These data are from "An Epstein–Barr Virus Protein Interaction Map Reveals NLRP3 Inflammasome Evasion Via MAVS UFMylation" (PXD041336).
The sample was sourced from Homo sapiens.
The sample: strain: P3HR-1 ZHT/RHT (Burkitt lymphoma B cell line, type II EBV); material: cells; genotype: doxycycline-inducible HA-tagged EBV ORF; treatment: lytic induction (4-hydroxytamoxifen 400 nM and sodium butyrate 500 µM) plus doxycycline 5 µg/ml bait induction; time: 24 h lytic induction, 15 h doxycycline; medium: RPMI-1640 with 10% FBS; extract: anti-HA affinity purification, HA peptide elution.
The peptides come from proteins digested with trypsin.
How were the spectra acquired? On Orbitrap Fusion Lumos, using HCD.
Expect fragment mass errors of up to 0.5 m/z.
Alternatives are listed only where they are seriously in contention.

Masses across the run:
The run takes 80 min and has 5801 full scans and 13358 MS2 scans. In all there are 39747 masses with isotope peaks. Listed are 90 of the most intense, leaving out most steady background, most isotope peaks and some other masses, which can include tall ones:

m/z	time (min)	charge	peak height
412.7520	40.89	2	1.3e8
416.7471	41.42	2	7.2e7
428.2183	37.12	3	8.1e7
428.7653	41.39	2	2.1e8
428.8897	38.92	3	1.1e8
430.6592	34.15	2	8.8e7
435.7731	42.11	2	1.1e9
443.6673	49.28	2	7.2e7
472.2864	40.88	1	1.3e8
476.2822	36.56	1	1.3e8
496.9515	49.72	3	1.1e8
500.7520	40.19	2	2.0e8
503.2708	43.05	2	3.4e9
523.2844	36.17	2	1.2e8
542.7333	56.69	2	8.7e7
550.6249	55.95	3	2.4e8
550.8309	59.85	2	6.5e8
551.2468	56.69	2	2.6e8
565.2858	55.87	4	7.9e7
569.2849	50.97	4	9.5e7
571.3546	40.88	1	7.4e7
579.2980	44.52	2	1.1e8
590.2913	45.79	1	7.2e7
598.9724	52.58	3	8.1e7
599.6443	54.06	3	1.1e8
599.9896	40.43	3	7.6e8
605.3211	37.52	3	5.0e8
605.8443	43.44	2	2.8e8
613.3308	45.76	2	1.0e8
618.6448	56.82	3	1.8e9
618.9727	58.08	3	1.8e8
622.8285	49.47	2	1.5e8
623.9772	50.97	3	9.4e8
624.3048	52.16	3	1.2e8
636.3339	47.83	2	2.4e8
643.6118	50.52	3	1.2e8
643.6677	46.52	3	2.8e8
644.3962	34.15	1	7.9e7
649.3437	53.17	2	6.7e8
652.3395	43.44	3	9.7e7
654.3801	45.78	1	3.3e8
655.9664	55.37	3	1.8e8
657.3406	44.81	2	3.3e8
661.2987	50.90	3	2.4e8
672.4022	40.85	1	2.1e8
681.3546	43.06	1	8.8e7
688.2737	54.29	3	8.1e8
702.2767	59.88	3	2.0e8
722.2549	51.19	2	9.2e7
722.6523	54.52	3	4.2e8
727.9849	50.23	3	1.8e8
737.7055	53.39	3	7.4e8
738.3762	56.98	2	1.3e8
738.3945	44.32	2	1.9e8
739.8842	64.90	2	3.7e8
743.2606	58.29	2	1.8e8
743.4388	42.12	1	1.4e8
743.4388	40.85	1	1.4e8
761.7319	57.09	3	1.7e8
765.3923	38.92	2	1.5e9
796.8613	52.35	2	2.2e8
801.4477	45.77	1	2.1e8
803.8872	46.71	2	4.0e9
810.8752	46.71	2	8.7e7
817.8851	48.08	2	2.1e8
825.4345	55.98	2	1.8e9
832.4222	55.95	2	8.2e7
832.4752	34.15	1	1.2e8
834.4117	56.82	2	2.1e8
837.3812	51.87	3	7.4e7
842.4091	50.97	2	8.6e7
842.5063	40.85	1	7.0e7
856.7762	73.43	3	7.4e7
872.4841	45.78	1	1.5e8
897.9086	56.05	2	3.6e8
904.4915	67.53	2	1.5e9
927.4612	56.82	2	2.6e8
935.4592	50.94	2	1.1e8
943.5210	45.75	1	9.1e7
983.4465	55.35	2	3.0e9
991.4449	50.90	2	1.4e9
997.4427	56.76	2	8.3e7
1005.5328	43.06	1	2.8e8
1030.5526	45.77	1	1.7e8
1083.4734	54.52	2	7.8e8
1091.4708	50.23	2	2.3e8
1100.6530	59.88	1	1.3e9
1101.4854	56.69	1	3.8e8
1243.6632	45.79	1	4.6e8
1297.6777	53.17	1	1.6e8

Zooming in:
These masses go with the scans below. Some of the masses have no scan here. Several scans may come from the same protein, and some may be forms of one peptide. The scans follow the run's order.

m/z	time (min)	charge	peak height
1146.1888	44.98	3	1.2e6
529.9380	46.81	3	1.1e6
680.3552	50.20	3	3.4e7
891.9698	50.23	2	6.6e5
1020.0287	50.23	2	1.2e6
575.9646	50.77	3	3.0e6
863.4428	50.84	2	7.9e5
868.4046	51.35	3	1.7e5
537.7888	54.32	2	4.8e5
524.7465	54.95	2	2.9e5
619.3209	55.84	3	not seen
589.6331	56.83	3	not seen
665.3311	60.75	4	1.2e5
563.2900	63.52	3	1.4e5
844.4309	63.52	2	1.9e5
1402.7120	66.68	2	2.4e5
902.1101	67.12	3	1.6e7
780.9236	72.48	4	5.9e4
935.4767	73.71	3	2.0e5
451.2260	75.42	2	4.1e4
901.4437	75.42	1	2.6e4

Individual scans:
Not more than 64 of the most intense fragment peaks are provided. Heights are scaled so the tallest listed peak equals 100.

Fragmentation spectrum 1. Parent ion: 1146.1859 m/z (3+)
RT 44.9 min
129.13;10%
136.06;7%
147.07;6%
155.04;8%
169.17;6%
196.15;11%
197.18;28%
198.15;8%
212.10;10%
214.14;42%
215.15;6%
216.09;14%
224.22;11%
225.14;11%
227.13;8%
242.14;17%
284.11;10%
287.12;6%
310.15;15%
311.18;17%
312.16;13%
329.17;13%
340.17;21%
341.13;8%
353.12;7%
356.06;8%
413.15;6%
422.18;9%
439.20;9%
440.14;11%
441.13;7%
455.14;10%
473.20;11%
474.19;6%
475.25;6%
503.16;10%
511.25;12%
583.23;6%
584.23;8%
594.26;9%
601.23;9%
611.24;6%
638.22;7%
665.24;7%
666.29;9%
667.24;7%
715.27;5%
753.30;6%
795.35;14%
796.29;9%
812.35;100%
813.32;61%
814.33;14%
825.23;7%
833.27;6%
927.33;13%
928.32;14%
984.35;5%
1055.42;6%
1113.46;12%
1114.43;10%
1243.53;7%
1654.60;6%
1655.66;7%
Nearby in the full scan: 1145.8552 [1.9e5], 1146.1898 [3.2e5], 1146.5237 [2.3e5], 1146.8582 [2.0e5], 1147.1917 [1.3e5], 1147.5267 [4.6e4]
Peak identities:
y1-H2O	129.13
imm. Y	136.06
y1	147.07
a2	214.14
b2	242.14
y2	310.15
b3-H2O	311.18
b3	329.17
b4-H2O	439.20
b4-NH3	440.14
y3-H2O or y7-H2O++	455.14
y3	473.20
b5-NH3	511.25
y4-H2O	583.23
y4-NH3	584.23
y4	601.23
b6-H2O	611.24
y5	715.27
b8-H2O	753.30
y6-NH3	795.35
y6-NH3 M+1	796.29
y6	812.35
y7	927.33
y9	1113.46
y9 M+1	1114.43
y14	1654.60
y14 M+1	1655.66
Sequence: QLSQATAAATNHTTDNGVGPEEESVDPNQYYK via the M+1 peak
P(correct): 30%
Competing matches: QLSQATAAATNHTTDNGVGPEEESVDPN[Deamidated]QYYK [25%]; QLSQATAAATNHTTDN[Deamidated]GVGPEEESVDPNQYYK [25%]; anything else [20%]

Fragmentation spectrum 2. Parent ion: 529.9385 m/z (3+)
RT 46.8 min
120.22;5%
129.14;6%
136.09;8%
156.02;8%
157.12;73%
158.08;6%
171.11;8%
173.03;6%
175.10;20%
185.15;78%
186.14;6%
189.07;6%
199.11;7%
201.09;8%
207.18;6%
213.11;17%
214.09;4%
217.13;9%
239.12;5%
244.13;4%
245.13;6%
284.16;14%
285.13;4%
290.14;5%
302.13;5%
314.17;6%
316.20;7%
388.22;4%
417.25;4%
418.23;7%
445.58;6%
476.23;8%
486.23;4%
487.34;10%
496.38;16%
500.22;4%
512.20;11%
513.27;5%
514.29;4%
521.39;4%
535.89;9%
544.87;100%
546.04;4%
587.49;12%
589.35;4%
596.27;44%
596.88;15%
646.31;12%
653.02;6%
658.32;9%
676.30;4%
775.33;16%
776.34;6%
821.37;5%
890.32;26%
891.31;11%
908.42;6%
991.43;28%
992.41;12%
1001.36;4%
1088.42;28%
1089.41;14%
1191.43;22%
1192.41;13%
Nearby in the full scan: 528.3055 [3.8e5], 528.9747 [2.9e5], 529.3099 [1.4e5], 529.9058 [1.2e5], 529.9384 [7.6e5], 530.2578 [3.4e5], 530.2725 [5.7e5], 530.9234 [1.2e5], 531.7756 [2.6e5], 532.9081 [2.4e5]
Peak identities:
a2	157.12
y1	175.10
b2	185.15
b3	284.16
y2	290.14
y6++	388.22
y3	418.23
y7++	445.58
y8-H2O++	487.34
y8++	496.38
b5	500.22
y9-H2O++	535.89
y9++	544.87
y10++	596.27
y5	646.31
y11++	653.02
y6	775.33
y6 M+1	776.34
y7	890.32
y7 M+1	891.31
y8	991.43
y8 M+1	992.41
y9	1088.42
y9 M+1	1089.41
y10	1191.43
y10 M+1	1192.41
Sequence: AIVICPTDEDLKDR
P(correct): 90%

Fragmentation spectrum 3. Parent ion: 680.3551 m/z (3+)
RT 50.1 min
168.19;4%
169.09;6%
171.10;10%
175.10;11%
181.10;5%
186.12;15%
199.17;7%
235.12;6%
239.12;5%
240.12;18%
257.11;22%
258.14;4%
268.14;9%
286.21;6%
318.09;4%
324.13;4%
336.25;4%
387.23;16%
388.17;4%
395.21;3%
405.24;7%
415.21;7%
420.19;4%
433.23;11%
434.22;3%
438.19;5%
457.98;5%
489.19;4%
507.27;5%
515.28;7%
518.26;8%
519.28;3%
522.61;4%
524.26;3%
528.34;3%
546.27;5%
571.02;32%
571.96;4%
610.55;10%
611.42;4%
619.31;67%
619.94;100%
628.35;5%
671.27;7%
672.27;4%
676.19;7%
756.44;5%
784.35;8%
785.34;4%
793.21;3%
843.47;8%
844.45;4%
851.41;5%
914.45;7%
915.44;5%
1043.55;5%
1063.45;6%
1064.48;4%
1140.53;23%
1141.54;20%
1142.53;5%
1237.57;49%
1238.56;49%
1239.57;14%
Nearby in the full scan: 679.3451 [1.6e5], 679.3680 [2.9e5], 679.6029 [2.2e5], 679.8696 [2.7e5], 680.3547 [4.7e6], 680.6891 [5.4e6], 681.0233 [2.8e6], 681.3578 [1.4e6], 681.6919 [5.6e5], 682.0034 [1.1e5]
Peak identities:
b2-NH3	169.09
y1	175.10
b2	186.12
b3-H2O	239.12
b3-NH3	240.12
b3	257.11
y3	387.23
y3 M+1	388.17
b5-NH3	438.19
y4	515.28
b6-H2O	524.26
y10++	571.02
y11-H2O++	610.55
y11++	619.31
y5	628.35
b7-H2O	671.27
y6	756.44
y7	843.47
y7 M+1	844.45
y8	914.45
y8 M+1	915.44
y9	1043.55
y10	1140.53
y10 M+1	1141.54
y11	1237.57
Sequence: QGAPTSFLPPEASQLKPDR
P(correct): 99%

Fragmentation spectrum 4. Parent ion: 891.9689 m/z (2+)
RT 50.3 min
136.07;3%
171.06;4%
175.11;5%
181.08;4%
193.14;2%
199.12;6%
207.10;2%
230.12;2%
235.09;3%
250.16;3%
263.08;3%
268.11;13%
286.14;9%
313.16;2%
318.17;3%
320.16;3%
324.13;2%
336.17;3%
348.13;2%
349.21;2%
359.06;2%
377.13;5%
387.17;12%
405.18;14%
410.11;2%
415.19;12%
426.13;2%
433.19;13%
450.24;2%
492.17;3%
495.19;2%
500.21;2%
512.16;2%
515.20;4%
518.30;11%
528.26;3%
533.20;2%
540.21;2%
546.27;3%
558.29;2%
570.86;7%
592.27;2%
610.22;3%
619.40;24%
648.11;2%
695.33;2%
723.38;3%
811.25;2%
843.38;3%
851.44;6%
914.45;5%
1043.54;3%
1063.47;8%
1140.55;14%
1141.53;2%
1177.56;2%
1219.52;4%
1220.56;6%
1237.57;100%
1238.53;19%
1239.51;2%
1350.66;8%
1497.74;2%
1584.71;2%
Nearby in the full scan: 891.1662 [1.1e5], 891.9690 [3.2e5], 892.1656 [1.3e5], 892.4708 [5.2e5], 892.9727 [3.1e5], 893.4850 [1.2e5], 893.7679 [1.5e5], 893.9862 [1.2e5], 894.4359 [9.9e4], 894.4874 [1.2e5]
Relative to scan 3, this peptide measures about 256.12 Da lighter. The two peak together, so the shorter may have broken off the longer in the ion source. Recurring here: that scan's y3, y4, y8, y9, y10, y10++, y11 and y11++.
Peak identities:
a2	171.06
y1	175.11
b2-H2O	181.08
b2	199.12
b3-H2O	268.11
b3	286.14
y3	387.17
a4	405.18
b4-H2O	415.19
b4	433.19
y4	515.20
a5	518.30
b5-H2O	528.26
b5	546.27
y10++	570.86
y11++	619.40
b7-NH3	723.38
b8-H2O	851.44
y8	914.45
y9	1043.54
y10	1140.55
y10 M+1	1141.53
y11-H2O	1219.52
y11-NH3	1220.56
y11	1237.57
y11 M+1	1238.53
y12	1350.66
y13	1497.74
y14	1584.71
Sequence: PTSFLPPEASQLKPDR
P(correct): 99%

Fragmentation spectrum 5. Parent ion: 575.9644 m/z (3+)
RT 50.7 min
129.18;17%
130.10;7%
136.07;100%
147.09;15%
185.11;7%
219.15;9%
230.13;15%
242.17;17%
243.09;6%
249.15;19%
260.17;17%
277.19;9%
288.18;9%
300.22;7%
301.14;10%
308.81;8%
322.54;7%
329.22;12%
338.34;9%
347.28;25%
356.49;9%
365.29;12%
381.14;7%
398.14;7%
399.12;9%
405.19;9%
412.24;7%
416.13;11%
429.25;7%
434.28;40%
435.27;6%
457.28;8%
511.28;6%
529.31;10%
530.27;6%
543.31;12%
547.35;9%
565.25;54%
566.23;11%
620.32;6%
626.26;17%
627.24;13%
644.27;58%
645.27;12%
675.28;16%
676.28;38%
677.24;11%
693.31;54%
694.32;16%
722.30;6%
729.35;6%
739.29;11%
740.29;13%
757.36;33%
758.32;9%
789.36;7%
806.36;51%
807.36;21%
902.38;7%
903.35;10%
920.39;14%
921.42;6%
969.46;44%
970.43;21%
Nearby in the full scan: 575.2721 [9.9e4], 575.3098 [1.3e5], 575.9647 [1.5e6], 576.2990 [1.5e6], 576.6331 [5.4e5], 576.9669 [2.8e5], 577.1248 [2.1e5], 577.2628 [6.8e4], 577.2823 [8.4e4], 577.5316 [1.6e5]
Peak identities:
imm. Y	136.07
y1	147.09
b2	230.13
y2-H2O	242.17
y2	260.17
b3	301.14
b6++	322.54
y3-H2O	329.22
y3 or y6++	347.28
b4-NH3	412.24
b4	429.25
y4	434.28
y4 M+1	435.27
b5	543.31
y5	565.25
y5 M+1	566.23
b6-H2O	626.26
b6	644.27
b6 M+1	645.27
y6-H2O	675.28
y6-NH3	676.28
y6-NH3 M+1	677.24
y6	693.31
y6 M+1	694.32
b7	757.36
b7 M+1	758.32
y7-NH3	789.36
y7 or y14++	806.36
b8-H2O	902.38
b8	920.39
b8 M+1	921.42
y8	969.46
y8 M+1	970.43
Sequence: DNAKNTLYLQMSSLK
P(correct): 99%

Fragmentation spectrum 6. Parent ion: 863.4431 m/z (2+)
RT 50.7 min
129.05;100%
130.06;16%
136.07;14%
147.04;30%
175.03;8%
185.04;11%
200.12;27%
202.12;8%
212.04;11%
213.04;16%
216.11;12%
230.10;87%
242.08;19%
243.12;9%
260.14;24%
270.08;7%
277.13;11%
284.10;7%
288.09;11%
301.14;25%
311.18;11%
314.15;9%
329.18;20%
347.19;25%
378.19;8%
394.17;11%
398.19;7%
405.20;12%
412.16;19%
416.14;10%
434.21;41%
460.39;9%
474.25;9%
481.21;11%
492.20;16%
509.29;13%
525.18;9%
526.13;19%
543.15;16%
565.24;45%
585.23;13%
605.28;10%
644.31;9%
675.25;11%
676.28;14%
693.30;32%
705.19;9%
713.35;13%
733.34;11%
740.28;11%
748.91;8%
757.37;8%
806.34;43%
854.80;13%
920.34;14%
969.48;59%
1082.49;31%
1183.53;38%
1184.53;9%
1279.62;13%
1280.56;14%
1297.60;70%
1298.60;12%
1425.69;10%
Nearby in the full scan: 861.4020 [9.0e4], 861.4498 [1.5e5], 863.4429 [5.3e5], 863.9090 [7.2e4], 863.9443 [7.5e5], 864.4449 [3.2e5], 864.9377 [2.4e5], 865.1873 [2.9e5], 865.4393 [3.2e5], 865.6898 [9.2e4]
Same neutral mass as scan 5, in a different charge state and at about the same time. Shared peaks include scan 5's b7, b8, y1, y2, y4, y5, y6 and y8.
Peak identities:
y1-H2O	129.05
imm. Y	136.07
y1	147.04
a2	202.12
b2-H2O	212.04
b2-NH3	213.04
b2	230.10
y2-H2O	242.08
y2	260.14
b3-NH3	284.10
b3	301.14
y3-H2O	329.18
y3	347.19
b4-NH3	412.16
y4-H2O	416.14
y4	434.21
b5-H2O	525.18
b5-NH3	526.13
b5	543.15
y5	565.24
b6	644.31
y6-H2O	675.25
y6-NH3	676.28
y6	693.30
y12++	713.35
b7-NH3	740.28
y13++	748.91
b7	757.37
y7	806.34
b8	920.34
y8	969.48
y9	1082.49
y10	1183.53
y10 M+1	1184.53
y11-H2O	1279.62
y11-NH3	1280.56
y11	1297.60
y11 M+1	1298.60
y12	1425.69
Sequence: DNAKNTLYLQMSSLK
P(correct): 99%

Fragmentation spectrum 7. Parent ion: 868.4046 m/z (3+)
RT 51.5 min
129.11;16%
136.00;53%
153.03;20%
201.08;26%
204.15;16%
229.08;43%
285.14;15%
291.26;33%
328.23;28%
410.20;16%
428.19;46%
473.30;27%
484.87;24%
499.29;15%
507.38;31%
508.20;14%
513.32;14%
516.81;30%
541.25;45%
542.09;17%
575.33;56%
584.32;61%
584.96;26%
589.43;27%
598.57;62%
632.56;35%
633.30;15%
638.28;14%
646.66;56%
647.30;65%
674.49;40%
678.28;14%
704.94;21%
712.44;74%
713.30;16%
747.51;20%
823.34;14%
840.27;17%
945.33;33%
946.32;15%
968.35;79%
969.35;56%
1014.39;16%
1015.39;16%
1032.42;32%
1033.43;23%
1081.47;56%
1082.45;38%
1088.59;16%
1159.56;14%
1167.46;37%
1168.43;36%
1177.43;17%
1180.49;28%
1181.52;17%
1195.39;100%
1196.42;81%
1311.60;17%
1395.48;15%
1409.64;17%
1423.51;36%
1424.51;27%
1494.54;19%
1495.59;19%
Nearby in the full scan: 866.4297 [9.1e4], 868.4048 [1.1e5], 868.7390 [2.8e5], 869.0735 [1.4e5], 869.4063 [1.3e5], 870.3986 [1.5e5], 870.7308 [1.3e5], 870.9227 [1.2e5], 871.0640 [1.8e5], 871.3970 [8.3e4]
Peak identities:
y1-H2O	129.11
imm. Y	136.00
y2	204.15
y3	291.26
y4-H2O	410.20
y4	428.19
b8++	473.30
y9++	484.87
b9++	516.81
y10++	541.25
y5	575.33
b11++	646.66
y13++	704.94
b12++ or y6	712.44
y7-NH3	823.34
y7	840.27
b8	945.33
y9	968.35
y9 M+1	969.35
b9-H2O	1014.39
b9-NH3 or b18++	1015.39
b9	1032.42
b9 M+1	1033.43
y10	1081.47
y10 M+1	1082.45
b19++	1088.59
b10-H2O	1177.43
y11	1180.49
y11 M+1	1181.52
b10	1195.39
b10 M+1	1196.42
y12	1311.60
b12	1423.51
b12 M+1	1424.51
Sequence: PGNEERFDSYPMVLGAQHFHSGK
P(correct): 99%

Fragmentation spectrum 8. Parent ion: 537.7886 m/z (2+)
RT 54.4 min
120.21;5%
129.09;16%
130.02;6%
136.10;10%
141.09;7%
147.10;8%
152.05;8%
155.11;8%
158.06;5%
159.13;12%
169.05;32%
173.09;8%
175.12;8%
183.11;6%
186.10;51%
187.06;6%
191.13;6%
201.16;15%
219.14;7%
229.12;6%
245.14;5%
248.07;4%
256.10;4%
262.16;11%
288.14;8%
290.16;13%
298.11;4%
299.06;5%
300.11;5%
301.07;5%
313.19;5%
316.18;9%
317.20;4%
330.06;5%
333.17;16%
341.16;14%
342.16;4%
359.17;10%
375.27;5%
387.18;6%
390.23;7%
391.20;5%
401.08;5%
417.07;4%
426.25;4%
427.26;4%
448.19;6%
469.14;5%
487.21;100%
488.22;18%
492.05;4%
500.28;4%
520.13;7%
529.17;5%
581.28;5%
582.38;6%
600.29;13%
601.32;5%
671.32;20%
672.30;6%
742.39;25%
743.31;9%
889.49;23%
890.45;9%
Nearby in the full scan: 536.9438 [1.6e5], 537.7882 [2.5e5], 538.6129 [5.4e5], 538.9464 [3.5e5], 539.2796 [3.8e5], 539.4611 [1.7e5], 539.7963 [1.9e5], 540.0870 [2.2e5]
Peak identities:
imm. F	120.21
y1-H2O	129.09
y1	147.10
a2	158.06
imm. W	159.13
b2-NH3	169.05
b2	186.10
y2-NH3 or b3-NH3	316.18
b3 or y2	333.17
b4-NH3	387.18
y3	390.23
y4	487.21
y4 M+1	488.22
y5	600.29
y5 M+1	601.32
y6	671.32
y6 M+1	672.30
y7 or b8	742.39
y8	889.49
y8 M+1	890.45
Sequence: GQFAALPGWK
P(correct): 99%

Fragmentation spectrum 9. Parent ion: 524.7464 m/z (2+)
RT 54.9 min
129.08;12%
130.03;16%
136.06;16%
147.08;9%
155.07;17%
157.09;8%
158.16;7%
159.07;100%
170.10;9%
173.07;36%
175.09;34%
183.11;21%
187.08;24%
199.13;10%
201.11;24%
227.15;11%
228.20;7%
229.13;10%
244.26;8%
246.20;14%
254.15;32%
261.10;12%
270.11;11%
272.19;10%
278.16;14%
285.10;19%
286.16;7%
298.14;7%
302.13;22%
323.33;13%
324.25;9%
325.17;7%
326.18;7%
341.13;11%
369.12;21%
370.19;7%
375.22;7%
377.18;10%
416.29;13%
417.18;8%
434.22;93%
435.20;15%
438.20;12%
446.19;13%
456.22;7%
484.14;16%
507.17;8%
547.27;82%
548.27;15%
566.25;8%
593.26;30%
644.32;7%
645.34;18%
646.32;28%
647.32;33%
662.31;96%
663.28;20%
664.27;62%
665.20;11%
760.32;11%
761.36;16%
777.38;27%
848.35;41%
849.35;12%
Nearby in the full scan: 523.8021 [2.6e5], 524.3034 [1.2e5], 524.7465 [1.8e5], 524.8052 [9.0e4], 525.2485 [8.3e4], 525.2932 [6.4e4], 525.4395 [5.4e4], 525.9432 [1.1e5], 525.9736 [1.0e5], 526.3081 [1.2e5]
Peak identities:
y1-H2O	157.09
imm. W	159.07
a2	173.07
y1	175.09
b2-H2O	183.11
b2	201.11
y2-NH3	261.10
y2	278.16
b3-H2O	369.12
b3-H2O M+1	370.19
y3	377.18
y4	434.22
y4 M+1	435.20
b4-H2O	484.14
y5	547.27
y5 M+1	548.27
y6	662.31
y6 M+1	663.28
y7	848.35
y7 M+1	849.35
Sequence: EAWDLGVCR
P(correct): 90%

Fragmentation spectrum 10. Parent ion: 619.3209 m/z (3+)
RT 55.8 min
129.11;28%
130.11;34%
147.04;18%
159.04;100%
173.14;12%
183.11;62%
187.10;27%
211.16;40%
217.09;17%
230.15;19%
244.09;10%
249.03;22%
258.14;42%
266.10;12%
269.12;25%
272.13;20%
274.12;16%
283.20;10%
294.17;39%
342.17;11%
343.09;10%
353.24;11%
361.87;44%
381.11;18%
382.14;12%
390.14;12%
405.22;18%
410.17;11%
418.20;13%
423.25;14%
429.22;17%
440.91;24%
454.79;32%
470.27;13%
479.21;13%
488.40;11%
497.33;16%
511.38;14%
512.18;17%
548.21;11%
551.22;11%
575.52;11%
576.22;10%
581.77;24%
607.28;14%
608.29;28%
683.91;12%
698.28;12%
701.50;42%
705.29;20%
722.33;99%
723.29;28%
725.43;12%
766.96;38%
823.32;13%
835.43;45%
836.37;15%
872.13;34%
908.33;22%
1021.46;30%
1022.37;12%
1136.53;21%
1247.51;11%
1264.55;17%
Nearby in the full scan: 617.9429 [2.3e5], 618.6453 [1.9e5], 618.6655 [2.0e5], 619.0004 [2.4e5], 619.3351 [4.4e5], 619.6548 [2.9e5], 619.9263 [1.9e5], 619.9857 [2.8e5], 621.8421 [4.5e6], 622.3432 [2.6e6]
Peak identities:
y1-H2O	129.11
y1	147.04
imm. W	159.04
a2	183.11
b2	211.16
y2	294.17
y6++	361.87
y7++ or b7++	418.20
y3	423.25
y8++ or b8++	511.38
y4	551.22
y14+++	581.77
y5	608.29
y11++	701.50
y6-NH3	705.29
y6	722.33
y6 M+1	723.29
y12++	766.96
y13++	823.32
y7	835.43
y7 M+1	836.37
y14++	872.13
y8 or b8	1021.46
y9	1136.53
y10	1264.55
Sequence: LPIMHQDWLNGKEFK
P(correct): 99%

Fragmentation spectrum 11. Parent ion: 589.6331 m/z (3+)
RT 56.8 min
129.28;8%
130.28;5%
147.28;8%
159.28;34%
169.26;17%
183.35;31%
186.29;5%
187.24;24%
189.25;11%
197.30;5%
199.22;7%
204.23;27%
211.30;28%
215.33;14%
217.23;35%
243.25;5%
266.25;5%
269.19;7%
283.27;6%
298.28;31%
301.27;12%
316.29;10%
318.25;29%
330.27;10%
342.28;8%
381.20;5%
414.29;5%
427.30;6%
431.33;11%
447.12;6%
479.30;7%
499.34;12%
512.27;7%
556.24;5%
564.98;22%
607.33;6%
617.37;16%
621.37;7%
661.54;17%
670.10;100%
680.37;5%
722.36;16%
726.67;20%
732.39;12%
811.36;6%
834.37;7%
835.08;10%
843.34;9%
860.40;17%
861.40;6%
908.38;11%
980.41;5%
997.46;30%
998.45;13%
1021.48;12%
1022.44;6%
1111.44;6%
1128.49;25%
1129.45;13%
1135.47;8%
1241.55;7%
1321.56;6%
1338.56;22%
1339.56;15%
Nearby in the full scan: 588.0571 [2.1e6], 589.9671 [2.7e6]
Peak identities:
y1	147.28
b2-H2O	169.26
y2-H2O	186.29
b2	187.24
y2	204.23
b4++	215.33
b3-H2O	298.28
y3-NH3	301.27
b3	316.29
y3	318.25
y4-NH3	414.29
y4	431.33
y11+++	447.12
y8++	499.34
y9++	564.98
y5	617.37
y11++	670.10
y12++	726.67
y6	732.39
y14++	834.37
y7-NH3	843.34
y7	860.40
y7 M+1	861.40
y8-NH3	980.41
y8	997.46
y8 M+1	998.45
y9-NH3	1111.44
y9	1128.49
y9 M+1	1129.45
y10	1241.55
y11-NH3	1321.56
y11	1338.56
y11 M+1	1339.56
Sequence: VSELPIMHQDWLNGK
P(correct): 99%

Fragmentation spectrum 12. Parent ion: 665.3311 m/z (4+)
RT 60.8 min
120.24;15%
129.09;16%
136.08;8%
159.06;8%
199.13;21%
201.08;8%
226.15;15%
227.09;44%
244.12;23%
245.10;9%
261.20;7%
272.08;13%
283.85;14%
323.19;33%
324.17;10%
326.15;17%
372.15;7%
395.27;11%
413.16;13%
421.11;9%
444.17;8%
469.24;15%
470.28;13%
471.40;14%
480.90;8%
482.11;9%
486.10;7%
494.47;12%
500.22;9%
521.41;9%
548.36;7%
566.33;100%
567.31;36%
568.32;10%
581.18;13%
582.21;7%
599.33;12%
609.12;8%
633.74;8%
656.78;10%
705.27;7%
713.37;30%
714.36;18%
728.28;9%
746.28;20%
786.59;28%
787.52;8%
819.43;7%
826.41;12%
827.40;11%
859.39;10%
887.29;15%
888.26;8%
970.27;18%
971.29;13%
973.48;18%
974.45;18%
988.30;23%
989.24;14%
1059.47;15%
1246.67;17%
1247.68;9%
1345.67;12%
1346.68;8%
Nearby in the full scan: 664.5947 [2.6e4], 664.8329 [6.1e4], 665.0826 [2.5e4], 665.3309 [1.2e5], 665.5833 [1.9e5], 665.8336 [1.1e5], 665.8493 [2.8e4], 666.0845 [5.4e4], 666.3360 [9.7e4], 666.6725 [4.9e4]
Peak identities:
imm. F	120.24
b5-H2O++	227.09
y4-NH3	372.15
b9++	444.17
b5	471.40
y5	486.10
y7-H2O	728.28
y7	746.28
b17++	786.59
b9	887.29
b9 M+1	888.26
y9	973.48
b14	1246.67
b14 M+1	1247.68
b15	1345.67
b15 M+1	1346.68
Sequence: KVVGSM[Oxidation]PTAGSAGSVPENLNLFPEPGS
P(correct): 90%

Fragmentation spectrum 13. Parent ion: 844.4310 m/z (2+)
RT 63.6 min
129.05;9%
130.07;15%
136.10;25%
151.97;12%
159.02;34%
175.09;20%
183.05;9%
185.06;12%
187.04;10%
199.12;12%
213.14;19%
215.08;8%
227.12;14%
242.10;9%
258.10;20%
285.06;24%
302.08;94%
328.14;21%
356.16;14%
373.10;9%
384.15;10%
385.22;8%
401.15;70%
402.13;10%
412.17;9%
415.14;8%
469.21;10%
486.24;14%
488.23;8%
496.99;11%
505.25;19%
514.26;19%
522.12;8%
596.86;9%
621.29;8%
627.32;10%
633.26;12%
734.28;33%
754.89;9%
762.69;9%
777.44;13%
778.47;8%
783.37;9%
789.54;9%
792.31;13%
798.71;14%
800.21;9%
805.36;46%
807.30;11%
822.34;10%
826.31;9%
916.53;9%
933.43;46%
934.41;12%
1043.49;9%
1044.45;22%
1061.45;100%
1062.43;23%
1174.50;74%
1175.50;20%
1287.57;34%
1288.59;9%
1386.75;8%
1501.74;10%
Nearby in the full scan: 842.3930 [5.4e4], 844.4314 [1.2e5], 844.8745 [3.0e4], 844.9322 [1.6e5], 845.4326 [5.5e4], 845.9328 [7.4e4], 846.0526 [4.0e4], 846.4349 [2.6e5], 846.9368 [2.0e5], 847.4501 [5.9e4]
Peak identities:
y1	175.09
b2-NH3	285.06
b2	302.08
a3	373.10
y3-H2O or b3-NH3	384.15
b3	401.15
a4	486.24
y4-NH3	488.23
y4	505.25
b4	514.26
b5	627.32
y5	633.26
y6	734.28
y7	805.36
y8	933.43
y8 M+1	934.41
y9-H2O	1043.49
y9-NH3	1044.45
y9	1061.45
y9 M+1	1062.43
y10	1174.50
y10 M+1	1175.50
y11	1287.57
y11 M+1	1288.59
y12	1386.75
y13	1501.74
Sequence: WDVLIQQATQCLNR
P(correct): 90%

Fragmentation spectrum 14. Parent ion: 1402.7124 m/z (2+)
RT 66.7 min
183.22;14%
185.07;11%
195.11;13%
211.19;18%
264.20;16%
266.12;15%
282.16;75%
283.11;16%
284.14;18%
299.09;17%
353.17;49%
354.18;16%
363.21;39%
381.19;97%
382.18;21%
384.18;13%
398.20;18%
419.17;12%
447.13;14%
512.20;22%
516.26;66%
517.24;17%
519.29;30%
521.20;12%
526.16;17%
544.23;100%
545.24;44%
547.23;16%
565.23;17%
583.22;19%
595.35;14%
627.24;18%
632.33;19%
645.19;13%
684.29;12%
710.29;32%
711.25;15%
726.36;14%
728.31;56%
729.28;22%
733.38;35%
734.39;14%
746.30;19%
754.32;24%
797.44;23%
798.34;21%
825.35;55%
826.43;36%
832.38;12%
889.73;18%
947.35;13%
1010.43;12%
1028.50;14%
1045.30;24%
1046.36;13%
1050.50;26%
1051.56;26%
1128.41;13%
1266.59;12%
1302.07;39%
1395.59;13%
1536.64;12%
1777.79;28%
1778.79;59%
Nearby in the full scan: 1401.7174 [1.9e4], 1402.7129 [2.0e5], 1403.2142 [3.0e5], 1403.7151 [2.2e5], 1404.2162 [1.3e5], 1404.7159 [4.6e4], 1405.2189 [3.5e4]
Peak identities:
b2-H2O	185.07
b3-H2O	282.16
y5	519.29
b6-H2O	565.23
b6	583.22
y6	632.33
b7-H2O	728.31
b7-H2O M+1	729.28
y7	733.38
y7 M+1	734.39
b7	746.30
b8-H2O	825.35
b8-H2O M+1	826.43
y8	832.38
y18++	889.73
y10	1050.50
y12	1266.59
y26++	1302.07
y15	1536.64
y18	1777.79
Sequence: TTPPSVYPLAPGSAAQTN[+0.9840]SMVTLGCLVK
P(correct): 80%
Competing matches: anything else [20%]

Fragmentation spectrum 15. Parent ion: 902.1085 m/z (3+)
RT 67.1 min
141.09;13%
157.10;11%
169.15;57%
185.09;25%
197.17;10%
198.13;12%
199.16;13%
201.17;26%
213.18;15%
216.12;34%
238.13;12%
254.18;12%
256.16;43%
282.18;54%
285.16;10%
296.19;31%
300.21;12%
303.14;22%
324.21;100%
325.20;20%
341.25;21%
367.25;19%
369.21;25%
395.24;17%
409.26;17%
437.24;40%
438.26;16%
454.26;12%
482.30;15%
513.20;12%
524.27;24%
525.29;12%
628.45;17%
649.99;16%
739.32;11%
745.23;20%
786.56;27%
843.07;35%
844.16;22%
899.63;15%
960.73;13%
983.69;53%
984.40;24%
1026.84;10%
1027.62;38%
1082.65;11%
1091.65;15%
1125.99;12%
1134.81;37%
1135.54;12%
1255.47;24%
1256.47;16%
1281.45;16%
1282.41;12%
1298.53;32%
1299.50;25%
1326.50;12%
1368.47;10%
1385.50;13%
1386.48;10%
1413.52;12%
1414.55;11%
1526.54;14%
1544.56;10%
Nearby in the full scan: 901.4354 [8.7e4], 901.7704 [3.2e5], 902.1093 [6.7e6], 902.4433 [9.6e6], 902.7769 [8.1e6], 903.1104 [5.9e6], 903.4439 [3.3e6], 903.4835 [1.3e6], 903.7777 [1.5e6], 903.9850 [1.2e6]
Peak identities: no assignments
Sequence: not identified

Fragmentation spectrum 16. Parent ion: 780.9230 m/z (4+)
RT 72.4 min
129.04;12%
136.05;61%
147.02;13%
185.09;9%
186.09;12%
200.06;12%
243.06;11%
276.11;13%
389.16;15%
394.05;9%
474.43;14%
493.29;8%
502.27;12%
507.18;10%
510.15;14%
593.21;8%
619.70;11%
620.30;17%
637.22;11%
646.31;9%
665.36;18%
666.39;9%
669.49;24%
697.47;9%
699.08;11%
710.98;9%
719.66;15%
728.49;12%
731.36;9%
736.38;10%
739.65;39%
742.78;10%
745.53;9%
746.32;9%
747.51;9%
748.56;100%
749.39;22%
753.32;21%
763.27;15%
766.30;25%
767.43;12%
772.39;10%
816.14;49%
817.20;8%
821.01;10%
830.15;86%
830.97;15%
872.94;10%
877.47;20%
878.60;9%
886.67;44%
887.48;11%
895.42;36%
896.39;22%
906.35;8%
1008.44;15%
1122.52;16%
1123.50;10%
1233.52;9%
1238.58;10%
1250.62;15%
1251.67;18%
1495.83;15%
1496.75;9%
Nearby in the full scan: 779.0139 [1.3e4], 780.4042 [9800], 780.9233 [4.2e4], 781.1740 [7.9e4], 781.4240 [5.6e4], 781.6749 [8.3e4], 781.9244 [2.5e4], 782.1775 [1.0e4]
Peak identities:
y1-H2O	129.04
imm. Y	136.05
y1	147.02
y2	276.11
y3	389.16
y4	502.27
b5	593.21
b10++	620.30
y5	665.36
y5 M+1	666.39
b11++	669.49
b6-H2O	731.36
b13++	748.56
y6	766.30
y6 M+1	767.43
b14-H2O++	821.01
b14++	830.15
b15-H2O++ or y7-H2O	877.47
b15++	886.67
y7	895.42
y7 M+1	896.39
y8	1008.44
y9	1122.52
b10	1238.58
y11	1250.62
b13	1495.83
b13 M+1	1496.75
Sequence: FGKFIRINFDVTGYIVGANIETYLLEK
P(correct): 99%

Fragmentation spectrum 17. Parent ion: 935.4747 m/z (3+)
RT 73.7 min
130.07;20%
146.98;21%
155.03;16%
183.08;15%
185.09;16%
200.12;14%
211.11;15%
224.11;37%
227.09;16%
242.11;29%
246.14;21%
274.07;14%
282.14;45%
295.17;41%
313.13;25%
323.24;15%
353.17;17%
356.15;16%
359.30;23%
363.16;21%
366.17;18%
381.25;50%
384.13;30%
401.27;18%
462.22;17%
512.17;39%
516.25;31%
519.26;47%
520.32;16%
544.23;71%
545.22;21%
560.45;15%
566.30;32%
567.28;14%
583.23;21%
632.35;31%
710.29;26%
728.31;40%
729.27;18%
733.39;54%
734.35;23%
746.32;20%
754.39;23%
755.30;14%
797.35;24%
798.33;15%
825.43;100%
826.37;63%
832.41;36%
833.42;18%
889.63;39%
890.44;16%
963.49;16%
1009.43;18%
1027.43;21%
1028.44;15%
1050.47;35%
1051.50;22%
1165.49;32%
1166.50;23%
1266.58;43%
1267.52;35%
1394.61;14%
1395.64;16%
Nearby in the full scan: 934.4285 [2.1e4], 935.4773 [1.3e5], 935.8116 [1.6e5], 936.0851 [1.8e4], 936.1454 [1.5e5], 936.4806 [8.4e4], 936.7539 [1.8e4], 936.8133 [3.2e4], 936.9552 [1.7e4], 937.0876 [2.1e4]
Peak identities:
y1-NH3	130.07
y1	146.98
b2-H2O	185.09
y2	246.14
y3	359.30
y4	462.22
y5	519.26
y5 M+1	520.32
b6	583.23
y6	632.35
b7-H2O	728.31
b7-H2O M+1	729.27
y7	733.39
y7 M+1	734.35
b7	746.32
y8	832.41
y8 M+1	833.42
y18++	889.63
y9	963.49
b10-H2O	1009.43
b10 or b21-H2O++	1027.43
y10	1050.47
y10 M+1	1051.50
y11	1165.49
y11 M+1	1166.50
y12	1266.58
y12 M+1	1267.52
y13	1394.61
Sequence: TTPPSVYPLAPGSAAQTN[+0.9840]SMVTLGCLVK
P(correct): 85%
Competing matches: anything else [15%]

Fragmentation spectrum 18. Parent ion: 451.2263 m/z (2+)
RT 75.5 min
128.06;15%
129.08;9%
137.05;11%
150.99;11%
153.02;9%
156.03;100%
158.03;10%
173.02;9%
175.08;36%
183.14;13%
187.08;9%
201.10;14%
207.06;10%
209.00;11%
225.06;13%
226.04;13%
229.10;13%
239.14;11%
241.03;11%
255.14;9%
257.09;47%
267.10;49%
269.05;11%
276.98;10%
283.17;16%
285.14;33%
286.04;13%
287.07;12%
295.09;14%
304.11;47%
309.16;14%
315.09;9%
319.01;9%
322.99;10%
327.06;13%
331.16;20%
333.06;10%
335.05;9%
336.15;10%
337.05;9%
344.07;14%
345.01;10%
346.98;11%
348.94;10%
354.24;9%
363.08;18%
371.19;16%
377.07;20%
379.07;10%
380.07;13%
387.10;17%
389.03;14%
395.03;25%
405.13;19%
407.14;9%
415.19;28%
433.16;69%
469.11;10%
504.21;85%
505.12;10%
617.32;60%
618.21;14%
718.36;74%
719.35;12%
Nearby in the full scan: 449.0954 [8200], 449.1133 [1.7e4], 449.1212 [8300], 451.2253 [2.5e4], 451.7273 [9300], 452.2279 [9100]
Peak identities:
y1-NH3	158.03
y1	175.08
a2	257.09
b2-H2O	267.10
b2	285.14
y2	304.11
y5++	309.16
a3	354.24
y3-H2O	415.19
y3	433.16
y5	617.32
y5 M+1	618.21
Sequence: QRPSEER
P(correct): 95%

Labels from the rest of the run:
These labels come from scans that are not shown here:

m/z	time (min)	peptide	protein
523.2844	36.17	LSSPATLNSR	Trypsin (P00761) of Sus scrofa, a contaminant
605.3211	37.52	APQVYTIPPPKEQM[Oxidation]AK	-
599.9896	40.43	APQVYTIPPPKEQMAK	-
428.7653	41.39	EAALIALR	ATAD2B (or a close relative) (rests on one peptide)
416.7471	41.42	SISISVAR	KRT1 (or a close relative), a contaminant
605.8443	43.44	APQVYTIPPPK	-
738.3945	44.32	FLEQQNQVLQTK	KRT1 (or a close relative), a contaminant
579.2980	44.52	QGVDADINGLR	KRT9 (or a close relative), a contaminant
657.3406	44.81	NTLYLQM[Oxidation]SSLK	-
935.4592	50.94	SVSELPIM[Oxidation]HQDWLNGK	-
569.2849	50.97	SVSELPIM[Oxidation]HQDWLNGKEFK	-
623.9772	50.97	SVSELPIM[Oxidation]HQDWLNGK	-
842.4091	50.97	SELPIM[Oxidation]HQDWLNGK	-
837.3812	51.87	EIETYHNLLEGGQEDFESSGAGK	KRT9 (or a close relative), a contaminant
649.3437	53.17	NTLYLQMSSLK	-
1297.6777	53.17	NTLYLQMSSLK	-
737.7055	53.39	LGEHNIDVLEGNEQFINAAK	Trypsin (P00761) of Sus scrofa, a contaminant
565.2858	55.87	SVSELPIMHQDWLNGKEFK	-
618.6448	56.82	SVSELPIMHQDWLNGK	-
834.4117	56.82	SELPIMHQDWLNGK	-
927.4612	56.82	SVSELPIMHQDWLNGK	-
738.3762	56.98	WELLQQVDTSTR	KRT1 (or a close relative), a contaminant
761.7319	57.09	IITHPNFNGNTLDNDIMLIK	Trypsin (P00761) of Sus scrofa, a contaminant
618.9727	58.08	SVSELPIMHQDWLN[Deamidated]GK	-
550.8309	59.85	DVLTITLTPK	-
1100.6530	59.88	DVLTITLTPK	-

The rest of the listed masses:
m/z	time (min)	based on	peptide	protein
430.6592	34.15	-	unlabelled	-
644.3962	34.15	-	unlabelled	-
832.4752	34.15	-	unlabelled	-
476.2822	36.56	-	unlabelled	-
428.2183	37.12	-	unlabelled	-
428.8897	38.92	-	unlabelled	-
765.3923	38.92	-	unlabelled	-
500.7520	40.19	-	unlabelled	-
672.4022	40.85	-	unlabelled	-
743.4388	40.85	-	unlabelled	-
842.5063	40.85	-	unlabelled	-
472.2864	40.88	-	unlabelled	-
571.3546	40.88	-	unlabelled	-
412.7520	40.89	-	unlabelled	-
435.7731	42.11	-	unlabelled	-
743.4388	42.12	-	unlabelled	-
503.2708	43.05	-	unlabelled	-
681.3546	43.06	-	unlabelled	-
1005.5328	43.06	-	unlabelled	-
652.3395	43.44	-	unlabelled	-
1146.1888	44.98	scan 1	QLSQATAAATNHTTDNGVGPEEESVDPNQYYK via the M+1 peak (only a guess)	KARS1, if the peptide is right
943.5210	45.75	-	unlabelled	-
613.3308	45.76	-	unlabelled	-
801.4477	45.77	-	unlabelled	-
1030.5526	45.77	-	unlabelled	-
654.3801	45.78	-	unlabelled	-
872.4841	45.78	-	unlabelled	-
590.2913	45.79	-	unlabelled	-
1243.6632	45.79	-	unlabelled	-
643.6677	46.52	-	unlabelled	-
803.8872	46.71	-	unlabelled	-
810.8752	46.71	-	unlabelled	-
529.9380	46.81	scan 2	AIVICPTDEDLKDR	HNRNPUL1
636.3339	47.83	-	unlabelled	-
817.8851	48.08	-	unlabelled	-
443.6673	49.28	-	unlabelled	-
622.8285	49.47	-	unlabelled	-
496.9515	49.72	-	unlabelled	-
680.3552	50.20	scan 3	QGAPTSFLPPEASQLKPDR	HNRNPUL1
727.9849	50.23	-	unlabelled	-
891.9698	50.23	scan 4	PTSFLPPEASQLKPDR	HNRNPUL1
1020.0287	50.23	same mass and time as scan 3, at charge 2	QGAPTSFLPPEASQLKPDR	HNRNPUL1
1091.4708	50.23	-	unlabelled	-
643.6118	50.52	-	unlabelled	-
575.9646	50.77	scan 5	DNAKNTLYLQMSSLK	-
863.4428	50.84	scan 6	DNAKNTLYLQMSSLK	-
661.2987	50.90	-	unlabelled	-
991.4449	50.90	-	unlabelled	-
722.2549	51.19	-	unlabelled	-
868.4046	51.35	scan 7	PGNEERFDSYPMVLGAQHFHSGK	TRIM21
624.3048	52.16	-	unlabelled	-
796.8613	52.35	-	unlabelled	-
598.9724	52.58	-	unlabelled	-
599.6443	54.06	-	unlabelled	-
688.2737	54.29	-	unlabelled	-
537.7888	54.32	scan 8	GQFAALPGWK	AVIL
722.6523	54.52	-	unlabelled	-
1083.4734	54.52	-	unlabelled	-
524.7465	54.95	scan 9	EAWDLGVCR	TRIM21
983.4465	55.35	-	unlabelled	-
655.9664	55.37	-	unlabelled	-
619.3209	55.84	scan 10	LPIMHQDWLNGKEFK	-
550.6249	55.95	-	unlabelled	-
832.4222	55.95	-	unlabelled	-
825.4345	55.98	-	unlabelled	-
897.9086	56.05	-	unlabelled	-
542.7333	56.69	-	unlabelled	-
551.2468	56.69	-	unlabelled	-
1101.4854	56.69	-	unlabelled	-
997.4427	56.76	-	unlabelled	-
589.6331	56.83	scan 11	VSELPIMHQDWLNGK	-
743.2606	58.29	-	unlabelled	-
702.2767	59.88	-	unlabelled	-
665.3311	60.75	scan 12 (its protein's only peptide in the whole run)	KVVGSM[Oxidation]PTAGSAGSVPENLNLFPEPGS	SMAP2 (rests on one peptide)
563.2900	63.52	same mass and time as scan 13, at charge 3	WDVLIQQATQCLNR	HNRNPUL1
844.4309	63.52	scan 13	WDVLIQQATQCLNR	HNRNPUL1
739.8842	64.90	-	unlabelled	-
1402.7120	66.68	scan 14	TTPPSVYPLAPGSAAQTN[+0.9840]SMVTLGCLVK (uncertain)	-
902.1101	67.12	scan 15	unlabelled	-
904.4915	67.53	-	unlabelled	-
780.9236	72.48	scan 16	FGKFIRINFDVTGYIVGANIETYLLEK	MYH10 (or a close relative)
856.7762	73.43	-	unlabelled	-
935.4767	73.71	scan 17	TTPPSVYPLAPGSAAQTN[+0.9840]SMVTLGCLVK	-
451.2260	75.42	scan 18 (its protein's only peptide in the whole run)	QRPSEER	KAT6A (or a close relative) (rests on one peptide)
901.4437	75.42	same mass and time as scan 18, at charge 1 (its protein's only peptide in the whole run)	QRPSEER	KAT6A (or a close relative) (rests on one peptide)

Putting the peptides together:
- Scans 2, 3, 4 and 13: 4 peptides of Heterogeneous nuclear ribonucleoprotein U-like protein 1 (HNRNPUL1, Q9BUJ2). These scans cover residues 147-165, 477-490 and 528-541 of its 856 residues.
- Scans 7 and 9: 2 peptides of E3 ubiquitin-protein ligase TRIM21 (TRIM21, P19474). These scans cover residues 319-341 and 352-360 of its 475 residues.